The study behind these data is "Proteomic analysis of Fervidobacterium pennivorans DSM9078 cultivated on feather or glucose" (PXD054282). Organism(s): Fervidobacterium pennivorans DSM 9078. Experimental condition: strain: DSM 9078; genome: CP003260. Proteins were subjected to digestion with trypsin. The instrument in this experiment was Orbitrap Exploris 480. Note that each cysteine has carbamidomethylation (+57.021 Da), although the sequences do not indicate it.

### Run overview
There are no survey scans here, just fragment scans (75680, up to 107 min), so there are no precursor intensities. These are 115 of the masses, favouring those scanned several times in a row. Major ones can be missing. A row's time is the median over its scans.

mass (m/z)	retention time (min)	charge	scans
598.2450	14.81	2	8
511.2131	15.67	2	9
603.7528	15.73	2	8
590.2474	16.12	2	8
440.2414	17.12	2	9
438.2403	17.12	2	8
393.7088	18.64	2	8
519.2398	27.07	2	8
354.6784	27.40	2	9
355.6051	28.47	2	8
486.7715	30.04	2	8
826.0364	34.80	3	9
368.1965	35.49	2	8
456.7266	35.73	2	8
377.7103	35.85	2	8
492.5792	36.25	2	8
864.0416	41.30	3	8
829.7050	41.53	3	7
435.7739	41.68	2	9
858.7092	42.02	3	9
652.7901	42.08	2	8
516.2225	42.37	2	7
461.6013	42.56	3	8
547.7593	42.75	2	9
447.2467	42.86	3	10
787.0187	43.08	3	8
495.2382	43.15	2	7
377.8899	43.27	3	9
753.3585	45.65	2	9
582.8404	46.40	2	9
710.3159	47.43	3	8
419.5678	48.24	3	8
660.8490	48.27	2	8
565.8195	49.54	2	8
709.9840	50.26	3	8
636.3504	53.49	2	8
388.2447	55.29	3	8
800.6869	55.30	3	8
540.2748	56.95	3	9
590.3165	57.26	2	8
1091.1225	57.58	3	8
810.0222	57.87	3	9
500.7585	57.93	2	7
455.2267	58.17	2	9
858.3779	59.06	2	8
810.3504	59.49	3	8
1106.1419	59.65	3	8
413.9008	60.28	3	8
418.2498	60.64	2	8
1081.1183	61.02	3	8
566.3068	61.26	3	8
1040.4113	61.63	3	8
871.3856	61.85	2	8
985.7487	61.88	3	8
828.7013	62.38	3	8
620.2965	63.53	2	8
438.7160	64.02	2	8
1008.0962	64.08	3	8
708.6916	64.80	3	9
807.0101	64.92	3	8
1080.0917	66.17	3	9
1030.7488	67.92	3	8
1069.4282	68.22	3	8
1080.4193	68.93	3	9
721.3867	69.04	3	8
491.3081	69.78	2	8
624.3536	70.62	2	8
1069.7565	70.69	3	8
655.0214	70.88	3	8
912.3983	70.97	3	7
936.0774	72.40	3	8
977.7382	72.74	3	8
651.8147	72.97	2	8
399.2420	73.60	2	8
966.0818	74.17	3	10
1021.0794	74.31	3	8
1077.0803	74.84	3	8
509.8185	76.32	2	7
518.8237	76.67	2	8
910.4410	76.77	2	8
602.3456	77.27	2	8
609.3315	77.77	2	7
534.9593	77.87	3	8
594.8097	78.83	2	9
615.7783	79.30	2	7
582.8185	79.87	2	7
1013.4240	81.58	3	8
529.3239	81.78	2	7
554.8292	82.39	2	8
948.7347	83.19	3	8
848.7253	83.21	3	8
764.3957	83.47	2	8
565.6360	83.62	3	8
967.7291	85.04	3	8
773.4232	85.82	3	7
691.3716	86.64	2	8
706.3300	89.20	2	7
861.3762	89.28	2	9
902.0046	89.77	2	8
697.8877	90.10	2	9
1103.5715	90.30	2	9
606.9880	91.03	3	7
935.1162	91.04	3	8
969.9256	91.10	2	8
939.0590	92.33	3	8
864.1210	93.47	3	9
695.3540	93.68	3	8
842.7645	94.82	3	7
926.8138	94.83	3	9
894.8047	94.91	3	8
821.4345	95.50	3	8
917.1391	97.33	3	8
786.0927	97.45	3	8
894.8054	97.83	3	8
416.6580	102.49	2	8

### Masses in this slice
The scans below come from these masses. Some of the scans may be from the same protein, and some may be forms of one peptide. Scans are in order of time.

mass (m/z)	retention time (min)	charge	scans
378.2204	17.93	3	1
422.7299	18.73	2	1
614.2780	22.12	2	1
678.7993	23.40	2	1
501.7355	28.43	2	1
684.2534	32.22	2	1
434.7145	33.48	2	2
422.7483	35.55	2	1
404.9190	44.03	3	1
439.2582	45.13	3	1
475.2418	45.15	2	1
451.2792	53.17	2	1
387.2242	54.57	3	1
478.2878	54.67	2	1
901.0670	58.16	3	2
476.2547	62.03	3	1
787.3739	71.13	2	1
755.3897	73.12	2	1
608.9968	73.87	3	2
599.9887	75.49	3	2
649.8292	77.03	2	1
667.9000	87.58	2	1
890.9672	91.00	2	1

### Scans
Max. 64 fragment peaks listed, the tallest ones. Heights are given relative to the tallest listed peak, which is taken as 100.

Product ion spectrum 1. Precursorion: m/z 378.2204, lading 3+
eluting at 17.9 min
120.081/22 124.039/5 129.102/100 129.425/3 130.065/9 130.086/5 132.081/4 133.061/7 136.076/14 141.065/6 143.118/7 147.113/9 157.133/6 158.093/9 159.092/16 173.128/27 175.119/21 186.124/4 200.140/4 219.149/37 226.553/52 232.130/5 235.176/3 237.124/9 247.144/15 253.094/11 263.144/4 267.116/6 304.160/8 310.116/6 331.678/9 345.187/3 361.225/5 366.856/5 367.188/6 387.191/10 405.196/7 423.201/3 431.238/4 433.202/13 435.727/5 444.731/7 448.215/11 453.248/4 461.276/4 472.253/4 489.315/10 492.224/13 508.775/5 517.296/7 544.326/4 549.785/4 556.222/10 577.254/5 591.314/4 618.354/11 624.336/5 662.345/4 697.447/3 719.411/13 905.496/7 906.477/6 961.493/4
Fragment ions: 147.113 = y1, 489.315 = y4, 618.354 = y5, 719.411 = y6, 905.496 = y7, 453.248 = y7^2, 517.296 = y8^2, 129.102 = y1-H2O, 130.086 = y1-NH3, 444.731 = y7-NH3^2, 508.775 = y8-NH3^2, 159.092 = immonium W
Assignment: VKWTESVRK (90%)
Source protein: Endoglucanase (Ferpe_1841, H9UEE9)

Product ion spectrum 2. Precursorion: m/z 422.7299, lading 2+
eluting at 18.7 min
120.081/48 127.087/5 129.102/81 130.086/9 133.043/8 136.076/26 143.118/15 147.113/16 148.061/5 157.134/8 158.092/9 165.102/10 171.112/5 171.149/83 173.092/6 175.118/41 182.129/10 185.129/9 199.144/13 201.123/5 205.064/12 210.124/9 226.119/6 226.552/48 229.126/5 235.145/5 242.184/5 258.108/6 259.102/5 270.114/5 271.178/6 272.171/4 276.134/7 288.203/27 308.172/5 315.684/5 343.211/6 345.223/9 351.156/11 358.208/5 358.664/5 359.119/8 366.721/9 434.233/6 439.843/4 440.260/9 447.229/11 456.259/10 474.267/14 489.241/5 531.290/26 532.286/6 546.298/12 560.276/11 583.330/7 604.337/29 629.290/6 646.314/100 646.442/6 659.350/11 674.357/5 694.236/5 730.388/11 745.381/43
Fragment ions: 175.118 = y1, 288.203 = y2, 531.290 = y4, 646.314 = y5, 745.381 = y6, 199.144 = b2, 158.092 = y1-NH3, 271.178 = y2-NH3, 629.290 = y5-NH3, 171.149 = a2, 359.119 = internal-DNE
Assignment: VVDNEIR (98%)
Source protein: PhoH-like protein (Ferpe_1096, H9UCF8)

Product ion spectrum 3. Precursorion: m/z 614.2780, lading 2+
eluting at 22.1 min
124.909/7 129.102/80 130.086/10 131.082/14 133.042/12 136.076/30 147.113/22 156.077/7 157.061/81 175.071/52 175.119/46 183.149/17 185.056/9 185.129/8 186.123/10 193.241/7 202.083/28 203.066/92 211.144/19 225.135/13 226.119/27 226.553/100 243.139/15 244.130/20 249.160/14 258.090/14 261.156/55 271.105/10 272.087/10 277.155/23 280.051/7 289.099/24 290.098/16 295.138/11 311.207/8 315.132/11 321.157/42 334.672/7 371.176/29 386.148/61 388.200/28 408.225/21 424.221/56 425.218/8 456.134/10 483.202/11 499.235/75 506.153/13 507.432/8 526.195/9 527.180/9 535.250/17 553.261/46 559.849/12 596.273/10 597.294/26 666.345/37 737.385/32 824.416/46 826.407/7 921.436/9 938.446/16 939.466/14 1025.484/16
Fragment ions: 147.113 = y1, 261.156 = y2, 424.221 = y3, 553.261 = y4, 666.345 = y5, 737.385 = y6, 824.416 = y7, 1025.484 = y9, 203.066 = b2, 290.098 = b3, 129.102 = y1-H2O, 130.086 = y1-NH3, 244.130 = y2-NH3, 535.250 = y4-H2O, 921.436 = y8-NH3, 185.056 = b2-H2O, 272.087 = b3-H2O, 175.071 = a2, 136.076 = immonium Y
Assignment: SDSNSALEYNK (99%)
Source protein: Endoglucanase (Ferpe_1841, H9UEE9)

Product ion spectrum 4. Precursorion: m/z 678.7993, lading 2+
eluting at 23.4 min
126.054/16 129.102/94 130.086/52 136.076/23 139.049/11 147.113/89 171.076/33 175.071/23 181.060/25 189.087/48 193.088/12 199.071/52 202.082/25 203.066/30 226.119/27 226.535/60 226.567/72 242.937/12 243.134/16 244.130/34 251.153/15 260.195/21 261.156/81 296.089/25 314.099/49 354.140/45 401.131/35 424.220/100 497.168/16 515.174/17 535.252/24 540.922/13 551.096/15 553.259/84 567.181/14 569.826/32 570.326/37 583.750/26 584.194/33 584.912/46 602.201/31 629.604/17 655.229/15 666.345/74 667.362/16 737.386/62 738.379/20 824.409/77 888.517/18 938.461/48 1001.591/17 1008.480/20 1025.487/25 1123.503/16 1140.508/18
Compared with scan 3, this peptide measures about 129.04 Da heavier. Shared peaks include that scan's y1, y2, y3, y4, y5, y6, y7 and y9.
Fragment ions: 147.113 = y1, 261.156 = y2, 424.220 = y3, 553.259 = y4, 666.345 = y5, 737.386 = y6, 824.409 = y7, 938.461 = y8, 1025.487 = y9, 1140.508 = y10, 129.102 = y1-H2O, 130.086 = y1-NH3, 244.130 = y2-NH3, 535.252 = y4-H2O, 1008.480 = y9-NH3, 1123.503 = y10-NH3, 199.071 = b2-H2O, 314.099 = b3-H2O, 401.131 = b4-H2O, 515.174 = b5-H2O, 602.201 = b6-H2O, 189.087 = a2, 175.071 = internal-SD-CO, 202.082 = internal-SN, 203.066 = internal-SD, 243.134 = internal-LE, 136.076 = immonium Y
Assignment: ESDSNSALEYNK (99%)
Source protein: Endoglucanase (Ferpe_1841, H9UEE9)

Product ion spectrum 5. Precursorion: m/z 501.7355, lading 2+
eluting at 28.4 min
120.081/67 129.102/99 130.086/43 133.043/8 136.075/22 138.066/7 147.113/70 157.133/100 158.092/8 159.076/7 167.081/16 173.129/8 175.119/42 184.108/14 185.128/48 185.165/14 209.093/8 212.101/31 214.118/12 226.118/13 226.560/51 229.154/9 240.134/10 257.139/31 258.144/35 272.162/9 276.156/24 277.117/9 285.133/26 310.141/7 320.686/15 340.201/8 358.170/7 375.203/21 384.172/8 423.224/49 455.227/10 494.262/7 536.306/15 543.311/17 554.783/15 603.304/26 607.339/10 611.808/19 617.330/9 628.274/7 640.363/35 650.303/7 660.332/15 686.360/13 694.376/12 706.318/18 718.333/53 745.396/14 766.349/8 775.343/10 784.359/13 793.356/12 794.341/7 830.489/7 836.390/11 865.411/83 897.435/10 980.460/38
Fragment ions: 175.119 = y1, 375.203 = y3, 603.304 = y5, 718.333 = y6, 865.411 = y7, 285.133 = b2, 628.274 = b5, 158.092 = y1-NH3, 358.170 = y3-NH3, 257.139 = a2, 120.081 = immonium F
Assignment: HFDLDAER (98%)
Source protein: UDP-N-acetylglucosamine 2-epimerase (non-hydrolyzing) (Ferpe_0737, H9UBG4)

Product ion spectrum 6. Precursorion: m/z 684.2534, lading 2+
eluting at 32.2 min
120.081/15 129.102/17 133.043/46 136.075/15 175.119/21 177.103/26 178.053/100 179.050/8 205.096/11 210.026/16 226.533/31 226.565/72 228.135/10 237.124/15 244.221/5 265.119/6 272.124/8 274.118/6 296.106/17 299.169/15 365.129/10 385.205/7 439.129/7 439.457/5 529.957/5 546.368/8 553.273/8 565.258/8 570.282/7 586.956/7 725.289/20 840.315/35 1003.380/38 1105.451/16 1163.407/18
Fragment ions: 175.119 = y1, 565.258 = y5, 725.289 = y6, 840.315 = y7, 1003.380 = y8, 1163.407 = y9, 205.096 = b2, 365.129 = b3, 177.103 = a2, 439.129 = internal-CYD, 120.081 = immonium F, 133.043 = immonium C(cam), 136.075 = immonium Y
Assignment: GFCYDCTSSDR (99%)
Source protein: Response regulator consisting of a CheY-like receiver domain and a Fis-type HTH domain protein (Ferpe_0854, H9UBS6)

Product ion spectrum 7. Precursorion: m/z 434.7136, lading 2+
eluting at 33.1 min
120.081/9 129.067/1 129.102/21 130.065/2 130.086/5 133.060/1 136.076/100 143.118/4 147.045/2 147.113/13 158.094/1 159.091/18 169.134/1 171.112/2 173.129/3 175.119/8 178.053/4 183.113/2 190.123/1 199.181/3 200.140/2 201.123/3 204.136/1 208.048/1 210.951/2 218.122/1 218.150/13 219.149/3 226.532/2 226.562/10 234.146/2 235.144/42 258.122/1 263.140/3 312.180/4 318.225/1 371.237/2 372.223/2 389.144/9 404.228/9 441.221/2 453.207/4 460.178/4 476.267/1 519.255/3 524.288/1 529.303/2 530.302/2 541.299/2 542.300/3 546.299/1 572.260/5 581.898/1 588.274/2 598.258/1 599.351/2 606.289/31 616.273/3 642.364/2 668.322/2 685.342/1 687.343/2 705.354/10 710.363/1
Fragment ions: 147.113 = y1, 218.150 = y2, 404.228 = y3, 519.255 = y4, 606.289 = y5, 705.354 = y6, 263.140 = b2, 129.102 = y1-H2O, 130.086 = y1-NH3, 200.140 = y2-H2O, 201.123 = y2-NH3, 588.274 = y5-H2O, 687.343 = y6-H2O, 235.144 = a2, 258.122 = internal-WA, 389.144 = internal-SDW, 136.076 = immonium Y, 159.091 = immonium W
Assignment: YVSDWAK (99%)
Source protein: Endoglucanase (Ferpe_1841, H9UEE9)

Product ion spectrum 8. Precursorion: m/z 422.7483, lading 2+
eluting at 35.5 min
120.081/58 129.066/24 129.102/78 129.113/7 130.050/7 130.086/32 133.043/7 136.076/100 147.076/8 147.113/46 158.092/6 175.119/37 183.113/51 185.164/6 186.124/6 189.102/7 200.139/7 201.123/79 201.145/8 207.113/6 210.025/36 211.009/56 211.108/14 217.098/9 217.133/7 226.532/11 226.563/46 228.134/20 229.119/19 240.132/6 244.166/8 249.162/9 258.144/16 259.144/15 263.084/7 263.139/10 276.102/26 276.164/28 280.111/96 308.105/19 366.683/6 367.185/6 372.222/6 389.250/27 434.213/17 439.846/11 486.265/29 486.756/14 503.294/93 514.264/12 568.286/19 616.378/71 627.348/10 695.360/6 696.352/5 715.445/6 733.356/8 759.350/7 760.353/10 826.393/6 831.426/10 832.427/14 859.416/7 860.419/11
Fragment ions: 175.119 = y1, 276.164 = y2, 389.250 = y3, 503.294 = y4, 616.378 = y5, 715.445 = y6, 229.119 = b2, 158.092 = y1-NH3, 259.144 = y2-NH3, 372.222 = y3-NH3, 486.265 = y4-NH3, 211.108 = b2-H2O, 201.123 = a2, 129.113 = immonium R
Assignment: EVINITR (99%)
Source protein: PhoH-like protein (Ferpe_1096, H9UCF8)

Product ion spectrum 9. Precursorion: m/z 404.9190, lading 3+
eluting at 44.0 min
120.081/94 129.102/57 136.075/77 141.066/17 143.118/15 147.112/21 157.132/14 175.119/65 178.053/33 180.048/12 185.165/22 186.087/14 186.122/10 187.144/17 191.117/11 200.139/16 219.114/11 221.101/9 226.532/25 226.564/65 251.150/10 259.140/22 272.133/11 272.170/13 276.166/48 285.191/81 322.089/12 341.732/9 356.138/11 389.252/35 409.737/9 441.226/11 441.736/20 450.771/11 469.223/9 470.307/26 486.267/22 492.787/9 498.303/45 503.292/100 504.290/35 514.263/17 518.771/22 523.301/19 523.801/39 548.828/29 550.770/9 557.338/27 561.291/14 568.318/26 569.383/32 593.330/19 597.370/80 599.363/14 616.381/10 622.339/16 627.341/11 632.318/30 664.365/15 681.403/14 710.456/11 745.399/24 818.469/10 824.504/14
Compared with scan 8, this peptide measures about 368.25 Da heavier. Recurring here: that scan's y1, y2, y3, y4 and y5. Moved by the same mass: scan 8's b2 to 597.370 (b5 here).
Fragment ions: 175.119 = y1, 276.166 = y2, 389.252 = y3, 503.292 = y4, 616.381 = y5, 557.338 = y9^2, 498.303 = b4, 597.370 = b5, 710.456 = b6, 824.504 = b7, 259.140 = y2-NH3, 186.122 = y3-H2O^2, 486.267 = y4-NH3, 548.828 = y9-NH3^2, 185.165 = a2, 470.307 = a4
Assignment: VLREVINITR (99%)
Source protein: PhoH-like protein (Ferpe_1096, H9UCF8)

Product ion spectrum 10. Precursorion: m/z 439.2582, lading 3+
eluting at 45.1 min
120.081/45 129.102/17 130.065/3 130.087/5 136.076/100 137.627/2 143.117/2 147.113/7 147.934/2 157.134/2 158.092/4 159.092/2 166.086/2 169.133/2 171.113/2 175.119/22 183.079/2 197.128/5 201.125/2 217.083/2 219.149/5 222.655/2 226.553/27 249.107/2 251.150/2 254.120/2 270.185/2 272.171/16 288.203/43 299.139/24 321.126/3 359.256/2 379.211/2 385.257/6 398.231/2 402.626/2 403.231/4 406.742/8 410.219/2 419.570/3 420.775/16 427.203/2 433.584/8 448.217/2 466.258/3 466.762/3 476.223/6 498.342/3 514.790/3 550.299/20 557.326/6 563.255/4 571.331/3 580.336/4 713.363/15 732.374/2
Fragment ions: 175.119 = y1, 288.203 = y2, 385.257 = y3, 498.342 = y4, 420.775 = y7^2, 580.336 = y10^2, 476.223 = b4, 563.255 = b5, 466.258 = b8^2, 514.790 = b9^2, 571.331 = b10^2, 158.092 = y1-NH3, 433.584 = precursor-NH3^3, 120.081 = immonium F, 466.762 = b8^2 M+1
Assignment: RGFDSVRIPIR (99%)
Source protein: Endoglucanase (Ferpe_1841, H9UEE9)

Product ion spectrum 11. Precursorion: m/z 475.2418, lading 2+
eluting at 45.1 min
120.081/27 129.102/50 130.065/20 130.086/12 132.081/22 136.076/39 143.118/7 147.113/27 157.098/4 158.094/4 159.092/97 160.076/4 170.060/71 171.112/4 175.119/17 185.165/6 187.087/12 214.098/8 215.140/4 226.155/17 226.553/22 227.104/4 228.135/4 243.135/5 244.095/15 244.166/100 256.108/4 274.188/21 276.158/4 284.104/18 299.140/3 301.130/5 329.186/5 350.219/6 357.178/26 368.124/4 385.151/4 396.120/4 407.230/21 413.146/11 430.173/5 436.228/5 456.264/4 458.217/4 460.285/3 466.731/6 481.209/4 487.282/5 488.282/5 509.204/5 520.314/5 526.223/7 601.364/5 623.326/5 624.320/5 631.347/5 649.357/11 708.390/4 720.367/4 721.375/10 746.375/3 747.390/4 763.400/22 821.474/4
Fragment ions: 147.113 = y1, 244.166 = y2, 407.230 = y3, 520.314 = y4, 649.357 = y5, 763.400 = y6, 301.130 = b2, 430.173 = b3, 129.102 = y1-H2O, 130.086 = y1-NH3, 226.155 = y2-H2O, 631.347 = y5-H2O, 746.375 = y6-NH3, 284.104 = b2-NH3, 413.146 = b3-NH3, 466.731 = precursor-NH3^2, 215.140 = internal-EL-CO, 243.135 = internal-EL, 244.095 = internal-NE, 357.178 = internal-NEL, 136.076 = immonium Y, 159.092 = immonium W
Assignment: WNELYPK (99%)
Source protein: Endoglucanase (Ferpe_1841, H9UEE9)

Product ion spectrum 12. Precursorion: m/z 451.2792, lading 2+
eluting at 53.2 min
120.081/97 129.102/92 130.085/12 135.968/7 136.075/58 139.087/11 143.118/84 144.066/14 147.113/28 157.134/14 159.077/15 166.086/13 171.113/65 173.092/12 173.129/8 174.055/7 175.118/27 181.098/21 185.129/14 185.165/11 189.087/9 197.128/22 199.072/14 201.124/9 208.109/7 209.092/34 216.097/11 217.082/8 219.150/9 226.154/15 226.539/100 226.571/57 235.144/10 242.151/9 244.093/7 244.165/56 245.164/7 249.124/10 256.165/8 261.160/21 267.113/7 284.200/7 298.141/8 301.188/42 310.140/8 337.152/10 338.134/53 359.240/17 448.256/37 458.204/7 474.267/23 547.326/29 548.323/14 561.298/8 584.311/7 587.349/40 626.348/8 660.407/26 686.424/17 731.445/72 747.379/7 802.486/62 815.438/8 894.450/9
Fragment ions: 147.113 = y1, 244.165 = y2, 301.188 = y3, 448.256 = y4, 547.326 = y5, 660.407 = y6, 731.445 = y7, 802.486 = y8, 171.113 = b2, 242.151 = b3, 129.102 = y1-H2O, 130.085 = y1-NH3, 226.154 = y2-H2O, 143.118 = a2, 256.165 = internal-AAI, 120.081 = immonium F
Assignment: VAAIVFGPK (99%)
Source protein: Response regulator consisting of a CheY-like receiver domain and a Fis-type HTH domain protein (Ferpe_0854, H9UBS6)

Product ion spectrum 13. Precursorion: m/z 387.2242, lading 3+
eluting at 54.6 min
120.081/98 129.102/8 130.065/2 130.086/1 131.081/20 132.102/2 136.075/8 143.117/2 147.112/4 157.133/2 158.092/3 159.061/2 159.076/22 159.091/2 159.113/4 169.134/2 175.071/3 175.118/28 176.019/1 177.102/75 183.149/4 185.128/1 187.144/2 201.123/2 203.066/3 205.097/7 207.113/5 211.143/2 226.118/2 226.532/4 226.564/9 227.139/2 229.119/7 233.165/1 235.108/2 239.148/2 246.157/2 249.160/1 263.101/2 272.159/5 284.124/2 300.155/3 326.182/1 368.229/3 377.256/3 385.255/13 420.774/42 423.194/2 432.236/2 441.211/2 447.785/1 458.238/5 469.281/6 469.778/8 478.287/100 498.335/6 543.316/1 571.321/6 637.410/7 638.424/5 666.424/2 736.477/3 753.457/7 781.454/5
Relative to scan 10, this peptide measures about 156.10 Da lighter. The peaks in common include that scan's y1, y3, y4 and y7^2.
Fragment ions: 175.118 = y1, 385.255 = y3, 498.335 = y4, 377.256 = y6^2, 420.774 = y7^2, 478.287 = y8^2, 205.097 = b2, 158.092 = y1-NH3, 368.229 = y3-NH3, 637.410 = y5-NH3, 736.477 = y6-NH3, 469.281 = y8-H2O^2, 469.778 = y8-NH3^2, 177.102 = a2, 175.071 = internal-DS-CO, 183.149 = internal-IP-CO, 203.066 = internal-DS, 211.143 = internal-IP, 235.108 = internal-FD-CO, 263.101 = internal-FD, 458.238 = internal-DSVR, 120.081 = immonium F
Assignment: GFDSVRIPIR (95%)
Source protein: Endoglucanase (Ferpe_1841, H9UEE9)

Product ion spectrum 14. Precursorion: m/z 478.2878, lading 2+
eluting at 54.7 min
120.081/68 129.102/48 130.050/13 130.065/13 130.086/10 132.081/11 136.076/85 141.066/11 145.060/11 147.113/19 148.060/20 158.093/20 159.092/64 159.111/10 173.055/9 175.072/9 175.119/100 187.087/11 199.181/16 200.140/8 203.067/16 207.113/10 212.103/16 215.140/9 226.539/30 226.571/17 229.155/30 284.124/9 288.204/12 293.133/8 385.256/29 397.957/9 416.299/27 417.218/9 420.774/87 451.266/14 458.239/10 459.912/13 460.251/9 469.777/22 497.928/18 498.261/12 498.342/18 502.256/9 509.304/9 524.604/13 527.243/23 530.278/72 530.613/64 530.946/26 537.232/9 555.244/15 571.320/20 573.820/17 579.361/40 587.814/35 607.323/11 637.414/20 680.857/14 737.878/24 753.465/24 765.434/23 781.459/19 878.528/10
Relative to scan 13, this peptide measures about 204.09 Da lighter. Recurring here: that scan's y1, y3, y4 and y7^2.
Fragment ions: 175.119 = y1, 288.204 = y2, 385.256 = y3, 498.342 = y4, 420.774 = y7^2, 203.067 = b2, 458.239 = b4, 571.320 = b5, 781.459 = b7, 158.093 = y1-NH3, 637.414 = y5-NH3, 284.124 = b3-H2O, 175.072 = a2, 753.465 = a7, 469.777 = precursor-NH3^2
Assignment: DSVRIPIR (99%)
Source protein: Endoglucanase (Ferpe_1841, H9UEE9)

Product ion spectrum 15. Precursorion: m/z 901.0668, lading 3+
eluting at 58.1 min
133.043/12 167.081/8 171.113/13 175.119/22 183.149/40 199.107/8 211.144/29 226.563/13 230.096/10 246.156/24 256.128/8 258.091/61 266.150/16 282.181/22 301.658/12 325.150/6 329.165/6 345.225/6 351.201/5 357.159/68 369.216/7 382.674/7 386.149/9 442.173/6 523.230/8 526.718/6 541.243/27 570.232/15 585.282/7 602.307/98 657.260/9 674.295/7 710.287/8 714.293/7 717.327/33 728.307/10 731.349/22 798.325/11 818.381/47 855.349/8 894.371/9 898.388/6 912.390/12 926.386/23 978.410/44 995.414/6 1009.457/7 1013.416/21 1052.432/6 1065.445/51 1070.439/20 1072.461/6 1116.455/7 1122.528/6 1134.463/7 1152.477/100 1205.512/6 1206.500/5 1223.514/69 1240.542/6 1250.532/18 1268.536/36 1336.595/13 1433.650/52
Fragment ions: none
Assignment: not identified

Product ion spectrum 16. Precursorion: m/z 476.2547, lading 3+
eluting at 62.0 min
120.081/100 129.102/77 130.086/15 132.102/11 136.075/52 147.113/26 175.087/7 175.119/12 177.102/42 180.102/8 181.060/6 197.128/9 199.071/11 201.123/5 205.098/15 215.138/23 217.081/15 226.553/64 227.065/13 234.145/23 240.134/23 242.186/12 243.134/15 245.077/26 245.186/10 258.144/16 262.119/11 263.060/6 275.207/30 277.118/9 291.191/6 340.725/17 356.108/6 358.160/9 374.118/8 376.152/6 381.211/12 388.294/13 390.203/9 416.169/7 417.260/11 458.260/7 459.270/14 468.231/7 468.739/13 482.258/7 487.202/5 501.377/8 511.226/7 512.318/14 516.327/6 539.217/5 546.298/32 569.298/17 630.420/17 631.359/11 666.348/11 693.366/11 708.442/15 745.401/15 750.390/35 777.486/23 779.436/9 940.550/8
Fragment ions: 147.113 = y1, 275.207 = y2, 388.294 = y3, 501.377 = y4, 630.420 = y5, 777.486 = y6, 940.550 = y7, 243.134 = b2, 358.160 = b3, 487.202 = b4, 129.102 = y1-H2O, 130.086 = y1-NH3, 215.138 = a2, 356.108 = internal-EDE-H2O, 374.118 = internal-EDE, 390.203 = internal-FEI, 120.081 = immonium F, 136.075 = immonium Y
Assignment: IEDEYFEIIKK (99%)
Source protein: Endoglucanase (Ferpe_1841, H9UEE9)
Likely co-fragmented peptide: RFIVDNLSTFSK (3+, m/z 476.26): 234.145 = y2, 381.211 = y3, 417.260 = b3, 482.258 = y4, 516.327 = b4, 631.359 = b5, 745.401 = b6

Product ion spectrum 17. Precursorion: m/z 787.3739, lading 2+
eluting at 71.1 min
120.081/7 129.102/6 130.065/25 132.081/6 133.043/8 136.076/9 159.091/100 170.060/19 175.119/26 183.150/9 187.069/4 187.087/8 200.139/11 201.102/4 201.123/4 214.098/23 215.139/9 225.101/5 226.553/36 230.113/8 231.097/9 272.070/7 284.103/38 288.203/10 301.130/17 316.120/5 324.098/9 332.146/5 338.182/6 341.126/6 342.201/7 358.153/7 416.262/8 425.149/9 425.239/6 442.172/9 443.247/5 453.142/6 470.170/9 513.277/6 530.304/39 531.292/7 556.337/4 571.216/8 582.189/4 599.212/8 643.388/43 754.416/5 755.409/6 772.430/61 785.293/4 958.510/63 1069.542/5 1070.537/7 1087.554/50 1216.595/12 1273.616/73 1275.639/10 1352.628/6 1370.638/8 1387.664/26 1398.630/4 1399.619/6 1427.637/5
Fragment ions: 175.119 = y1, 288.203 = y2, 416.262 = y3, 530.304 = y4, 643.388 = y5, 772.430 = y6, 958.510 = y7, 1087.554 = y8, 1216.595 = y9, 1273.616 = y10, 1387.664 = y11, 301.130 = b2, 358.153 = b3, 1399.619 = b11, 513.277 = y4-NH3, 754.416 = y6-H2O, 755.409 = y6-NH3, 1069.542 = y8-H2O, 1370.638 = y11-NH3, 284.103 = b2-NH3, 341.126 = b3-NH3, 470.170 = b4-NH3, 599.212 = b5-NH3, 785.293 = b6-NH3, 159.091 = immonium W
Assignment: WNGEEWEINQIR (99%)
Source protein: Endoglucanase (Ferpe_1841, H9UEE9)

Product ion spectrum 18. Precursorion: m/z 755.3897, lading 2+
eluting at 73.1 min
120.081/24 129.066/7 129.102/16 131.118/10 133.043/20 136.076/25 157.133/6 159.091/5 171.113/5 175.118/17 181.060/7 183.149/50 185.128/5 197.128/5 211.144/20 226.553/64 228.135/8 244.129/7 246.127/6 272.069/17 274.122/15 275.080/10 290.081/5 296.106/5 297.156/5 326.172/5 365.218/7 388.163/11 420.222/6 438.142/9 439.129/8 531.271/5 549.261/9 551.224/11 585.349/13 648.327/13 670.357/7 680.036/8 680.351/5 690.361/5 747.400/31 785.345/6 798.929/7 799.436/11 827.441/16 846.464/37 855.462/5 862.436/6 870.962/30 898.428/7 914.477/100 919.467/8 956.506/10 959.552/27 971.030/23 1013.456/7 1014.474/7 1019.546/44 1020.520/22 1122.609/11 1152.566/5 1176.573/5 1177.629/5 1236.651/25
Fragment ions: 175.118 = y1, 420.222 = y4, 549.261 = y5, 648.327 = y6, 747.400 = y7, 846.464 = y8, 959.552 = y9, 1122.609 = y10, 1236.651 = y11, 274.122 = b2, 388.163 = b3, 551.224 = b4, 862.436 = b7, 246.127 = a2, 438.142 = internal-CNY, 133.043 = immonium C(cam), 136.076 = immonium Y
Assignment: ICNYLVVVESSAR (99%)
Source protein: Response regulator consisting of a CheY-like receiver domain and a Fis-type HTH domain protein (Ferpe_0854, H9UBS6)

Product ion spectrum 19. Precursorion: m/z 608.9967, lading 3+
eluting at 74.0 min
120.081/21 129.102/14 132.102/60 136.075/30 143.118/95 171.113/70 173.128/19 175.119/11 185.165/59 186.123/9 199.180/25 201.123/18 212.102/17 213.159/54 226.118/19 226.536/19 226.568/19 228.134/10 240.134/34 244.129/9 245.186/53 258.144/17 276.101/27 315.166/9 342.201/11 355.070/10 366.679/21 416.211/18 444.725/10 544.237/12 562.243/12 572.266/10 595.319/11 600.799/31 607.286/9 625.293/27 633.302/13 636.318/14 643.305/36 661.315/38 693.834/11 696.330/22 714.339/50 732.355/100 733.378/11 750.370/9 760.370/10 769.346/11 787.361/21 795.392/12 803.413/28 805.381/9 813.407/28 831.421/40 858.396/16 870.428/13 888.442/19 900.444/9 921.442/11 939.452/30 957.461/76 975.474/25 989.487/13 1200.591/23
Fragment ions: 175.119 = y1, 595.319 = y5, 803.413 = y7, 989.487 = y8, 1200.591 = y10, 600.799 = y10^2, 636.318 = y11^2, 693.834 = y12^2, 750.370 = y13^2, 213.159 = b2, 185.165 = a2, 136.075 = immonium Y
Assignment: IVIIDAPNWAHYSAVR (99%)
Source protein: Endoglucanase (Ferpe_1841, H9UEE9)

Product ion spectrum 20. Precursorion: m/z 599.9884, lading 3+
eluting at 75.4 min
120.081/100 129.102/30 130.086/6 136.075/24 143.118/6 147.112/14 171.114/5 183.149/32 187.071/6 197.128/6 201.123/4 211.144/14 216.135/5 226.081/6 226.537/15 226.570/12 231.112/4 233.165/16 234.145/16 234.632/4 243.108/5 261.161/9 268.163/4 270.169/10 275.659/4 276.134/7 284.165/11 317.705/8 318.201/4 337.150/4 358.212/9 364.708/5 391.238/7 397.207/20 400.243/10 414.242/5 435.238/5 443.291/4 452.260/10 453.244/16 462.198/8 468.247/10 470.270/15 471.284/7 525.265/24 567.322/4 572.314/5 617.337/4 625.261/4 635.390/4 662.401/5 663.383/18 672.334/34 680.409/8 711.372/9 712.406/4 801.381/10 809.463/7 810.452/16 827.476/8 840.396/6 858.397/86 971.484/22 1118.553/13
Fragment ions: 147.112 = y1, 234.145 = y2, 397.207 = y3, 468.247 = y4, 525.265 = y5, 672.334 = y6, 801.381 = y7, 858.397 = y8, 971.484 = y9, 1118.553 = y10, 243.108 = b2, 470.270 = b4, 567.322 = b5, 284.165 = b5^2, 680.409 = b6, 827.476 = b7, 414.242 = b7^2, 129.102 = y1-H2O, 130.086 = y1-NH3, 216.135 = y2-H2O, 840.396 = y8-H2O, 226.081 = b2-NH3, 452.260 = b4-H2O, 453.244 = b4-NH3, 662.401 = b6-H2O, 663.383 = b6-NH3, 809.463 = b7-H2O, 810.452 = b7-NH3, 143.118 = internal-LG-CO, 171.114 = internal-LG, 183.149 = internal-PI-CO, 187.071 = internal-GE, 197.128 = internal-VP, 211.144 = internal-PI, 233.165 = internal-IF-CO, 261.161 = internal-IF, 276.134 = internal-FGA, 358.212 = internal-PIF, 120.081 = immonium F, 136.075 = immonium Y
Assignment: QNKVPIFLGEFGAYSK (99%)
Source protein: Endoglucanase (Ferpe_1841, H9UEE9)

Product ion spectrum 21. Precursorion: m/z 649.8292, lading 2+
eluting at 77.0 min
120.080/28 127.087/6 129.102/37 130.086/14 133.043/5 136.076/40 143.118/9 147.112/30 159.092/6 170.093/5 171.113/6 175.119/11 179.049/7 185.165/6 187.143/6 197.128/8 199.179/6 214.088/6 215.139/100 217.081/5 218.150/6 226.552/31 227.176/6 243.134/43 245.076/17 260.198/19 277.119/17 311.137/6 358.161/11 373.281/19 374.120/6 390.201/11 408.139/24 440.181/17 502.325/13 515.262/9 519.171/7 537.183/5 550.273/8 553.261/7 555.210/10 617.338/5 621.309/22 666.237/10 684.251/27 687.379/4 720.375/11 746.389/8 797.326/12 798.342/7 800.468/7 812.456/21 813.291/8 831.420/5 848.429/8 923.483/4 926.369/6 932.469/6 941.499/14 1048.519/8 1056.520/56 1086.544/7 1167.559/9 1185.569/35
Relative to scan 16, this peptide measures about 128.10 Da lighter. The peaks in common include that scan's b2, b3 and y1. Moved by the same mass: scan 16's y3 to 260.198 (y2 here), y4 to 373.281 (y3 here), y5 to 502.325 (y4 here), y7 to 812.456 (y6 here).
Fragment ions: 147.112 = y1, 260.198 = y2, 373.281 = y3, 502.325 = y4, 812.456 = y6, 941.499 = y7, 1056.520 = y8, 1185.569 = y9, 243.134 = b2, 358.161 = b3, 926.369 = b7, 129.102 = y1-H2O, 130.086 = y1-NH3, 923.483 = y7-H2O, 1167.559 = y9-H2O, 215.139 = a2, 199.179 = internal-II-CO, 217.081 = internal-ED-CO, 227.176 = internal-II, 245.076 = internal-ED, 277.119 = internal-FE, 311.137 = internal-YF, 374.120 = internal-EDE, 390.201 = internal-FEI, 408.139 = internal-DEY, 440.181 = internal-EYF, 537.183 = internal-EDEY, 555.210 = internal-DEYF, 120.080 = immonium F, 136.076 = immonium Y
Assignment: IEDEYFEIIK (99%)
Source protein: Endoglucanase (Ferpe_1841, H9UEE9)
Likely co-fragmented peptide: KYPGIQLVAEQVANFNR (3+, m/z 649.69): 175.119 = y1, 550.273 = y4, 621.309 = y5, 687.379 = b6, 720.375 = y6, 800.468 = b7, 1048.519 = y9

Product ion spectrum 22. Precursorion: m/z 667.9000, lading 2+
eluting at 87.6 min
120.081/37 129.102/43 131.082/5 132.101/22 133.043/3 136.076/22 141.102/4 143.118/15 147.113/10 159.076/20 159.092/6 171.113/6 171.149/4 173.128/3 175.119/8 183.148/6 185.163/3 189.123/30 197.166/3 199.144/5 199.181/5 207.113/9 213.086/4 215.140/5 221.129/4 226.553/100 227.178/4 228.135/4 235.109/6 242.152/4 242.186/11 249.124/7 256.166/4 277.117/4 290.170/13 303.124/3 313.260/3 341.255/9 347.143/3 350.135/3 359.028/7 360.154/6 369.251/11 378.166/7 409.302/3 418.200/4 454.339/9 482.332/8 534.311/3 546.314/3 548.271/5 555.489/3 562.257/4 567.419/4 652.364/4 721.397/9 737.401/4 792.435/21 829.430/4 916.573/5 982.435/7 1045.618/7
Fragment ions: 132.101 = y1, 189.123 = y2, 290.170 = y3, 242.186 = b2, 341.255 = b3, 454.339 = b4, 567.419 = b5, 916.573 = b8, 1045.618 = b9, 171.113 = y2-H2O, 548.271 = y5-H2O, 313.260 = a3, 360.154 = internal-TFE-H2O, 378.166 = internal-TFE, 120.081 = immonium F
Assignment: IKVILTTFETGL (99%)
Source protein: Response regulator consisting of a CheY-like receiver domain and a Fis-type HTH domain protein (Ferpe_0854, H9UBS6)

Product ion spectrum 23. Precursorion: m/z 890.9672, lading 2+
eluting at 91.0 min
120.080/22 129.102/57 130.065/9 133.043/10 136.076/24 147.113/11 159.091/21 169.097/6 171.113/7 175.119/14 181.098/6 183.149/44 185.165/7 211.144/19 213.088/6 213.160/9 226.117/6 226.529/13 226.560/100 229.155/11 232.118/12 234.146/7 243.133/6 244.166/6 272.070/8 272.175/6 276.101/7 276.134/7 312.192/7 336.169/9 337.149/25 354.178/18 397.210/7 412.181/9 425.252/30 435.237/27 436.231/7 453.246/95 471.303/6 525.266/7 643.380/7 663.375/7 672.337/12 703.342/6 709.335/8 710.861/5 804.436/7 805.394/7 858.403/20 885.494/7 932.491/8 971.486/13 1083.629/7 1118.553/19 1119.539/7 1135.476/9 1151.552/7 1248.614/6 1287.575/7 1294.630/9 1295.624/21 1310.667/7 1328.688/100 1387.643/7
Against scan 20, this peptide measures about 17.02 Da lighter. The peaks in common include scan 20's y1, y2, y3, y5, y6, y8, y9 and y10. Shifted by that mass: that scan's b4 to 453.246, b6 to 663.375.
Fragment ions: 147.113 = y1, 234.146 = y2, 397.210 = y3, 525.266 = y5, 672.337 = y6, 858.403 = y8, 971.486 = y9, 1118.553 = y10, 1328.688 = y12, 354.178 = b3, 453.246 = b4, 663.375 = b6, 129.102 = y1-H2O, 1310.667 = y12-H2O, 336.169 = b3-H2O, 337.149 = b3-NH3, 435.237 = b4-H2O, 425.252 = a4, 171.113 = internal-LG, 183.149 = internal-PI-CO, 211.144 = internal-PI, 276.134 = internal-FGA, 120.080 = immonium F, 136.076 = immonium Y
Assignment: [Gln->pyro-Glu]-QNKVPIFLGEFGAYSK (99%)
Source protein: Endoglucanase (Ferpe_1841, H9UEE9)

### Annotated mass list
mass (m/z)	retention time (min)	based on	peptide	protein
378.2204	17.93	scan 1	VKWTESVRK	Endoglucanase (H9UEE9)
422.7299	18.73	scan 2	VVDNEIR	PhoH-like protein (H9UCF8)
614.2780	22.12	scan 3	SDSNSALEYNK	Endoglucanase (H9UEE9)
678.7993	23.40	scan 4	ESDSNSALEYNK	Endoglucanase (H9UEE9)
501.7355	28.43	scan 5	HFDLDAER	UDP-N-acetylglucosamine 2-epimerase (non-hydrolyzing) (H9UBG4)
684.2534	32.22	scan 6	GFCYDCTSSDR	Response regulator consisting of a CheY-like receiver domain and a Fis-type HTH domain protein (H9UBS6)
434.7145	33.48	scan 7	YVSDWAK	Endoglucanase (H9UEE9)
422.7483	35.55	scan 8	EVINITR	PhoH-like protein (H9UCF8)
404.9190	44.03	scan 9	VLREVINITR	PhoH-like protein (H9UCF8)
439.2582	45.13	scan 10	RGFDSVRIPIR	Endoglucanase (H9UEE9)
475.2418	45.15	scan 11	WNELYPK	Endoglucanase (H9UEE9)
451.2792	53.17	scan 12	VAAIVFGPK	Response regulator consisting of a CheY-like receiver domain and a Fis-type HTH domain protein (H9UBS6)
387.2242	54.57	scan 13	GFDSVRIPIR	Endoglucanase (H9UEE9)
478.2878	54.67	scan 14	DSVRIPIR	Endoglucanase (H9UEE9)
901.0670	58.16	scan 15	unknown	-
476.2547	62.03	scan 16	IEDEYFEIIKK	Endoglucanase (H9UEE9)
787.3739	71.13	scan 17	WNGEEWEINQIR	Endoglucanase (H9UEE9)
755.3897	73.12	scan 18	ICNYLVVVESSAR	Response regulator consisting of a CheY-like receiver domain and a Fis-type HTH domain protein (H9UBS6)
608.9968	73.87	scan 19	IVIIDAPNWAHYSAVR	Endoglucanase (H9UEE9)
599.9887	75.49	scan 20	QNKVPIFLGEFGAYSK	Endoglucanase (H9UEE9)
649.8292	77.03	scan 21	IEDEYFEIIK	Endoglucanase (H9UEE9)
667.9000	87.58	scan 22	IKVILTTFETGL	Response regulator consisting of a CheY-like receiver domain and a Fis-type HTH domain protein (H9UBS6)
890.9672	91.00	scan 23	[Gln->pyro-Glu]-QNKVPIFLGEFGAYSK	Endoglucanase (H9UEE9)

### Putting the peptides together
- Scans 1, 3, 4, 7, 10, 11, 13, 14, 16, 17, 19, 20, 21 and 23: 13 peptides of Endoglucanase (Ferpe_1841, H9UEE9). These scans cover residues 44-55, 79-100, 191-197, 210-225, 265-276, 281-303 and 310-318 of its 360 residues.
- Scans 2, 8 and 9: 3 peptides of PhoH-like protein (Ferpe_1096, H9UCF8). These scans cover residues 38-44 and 59-68 of its 321 residues.
- Scans 6, 12, 18 and 22: 4 peptides of Response regulator consisting of a CheY-like receiver domain and a Fis-type HTH domain protein (Ferpe_0854, H9UBS6). These scans cover residues 123-131, 174-197 and 202-213 of its 213 residues.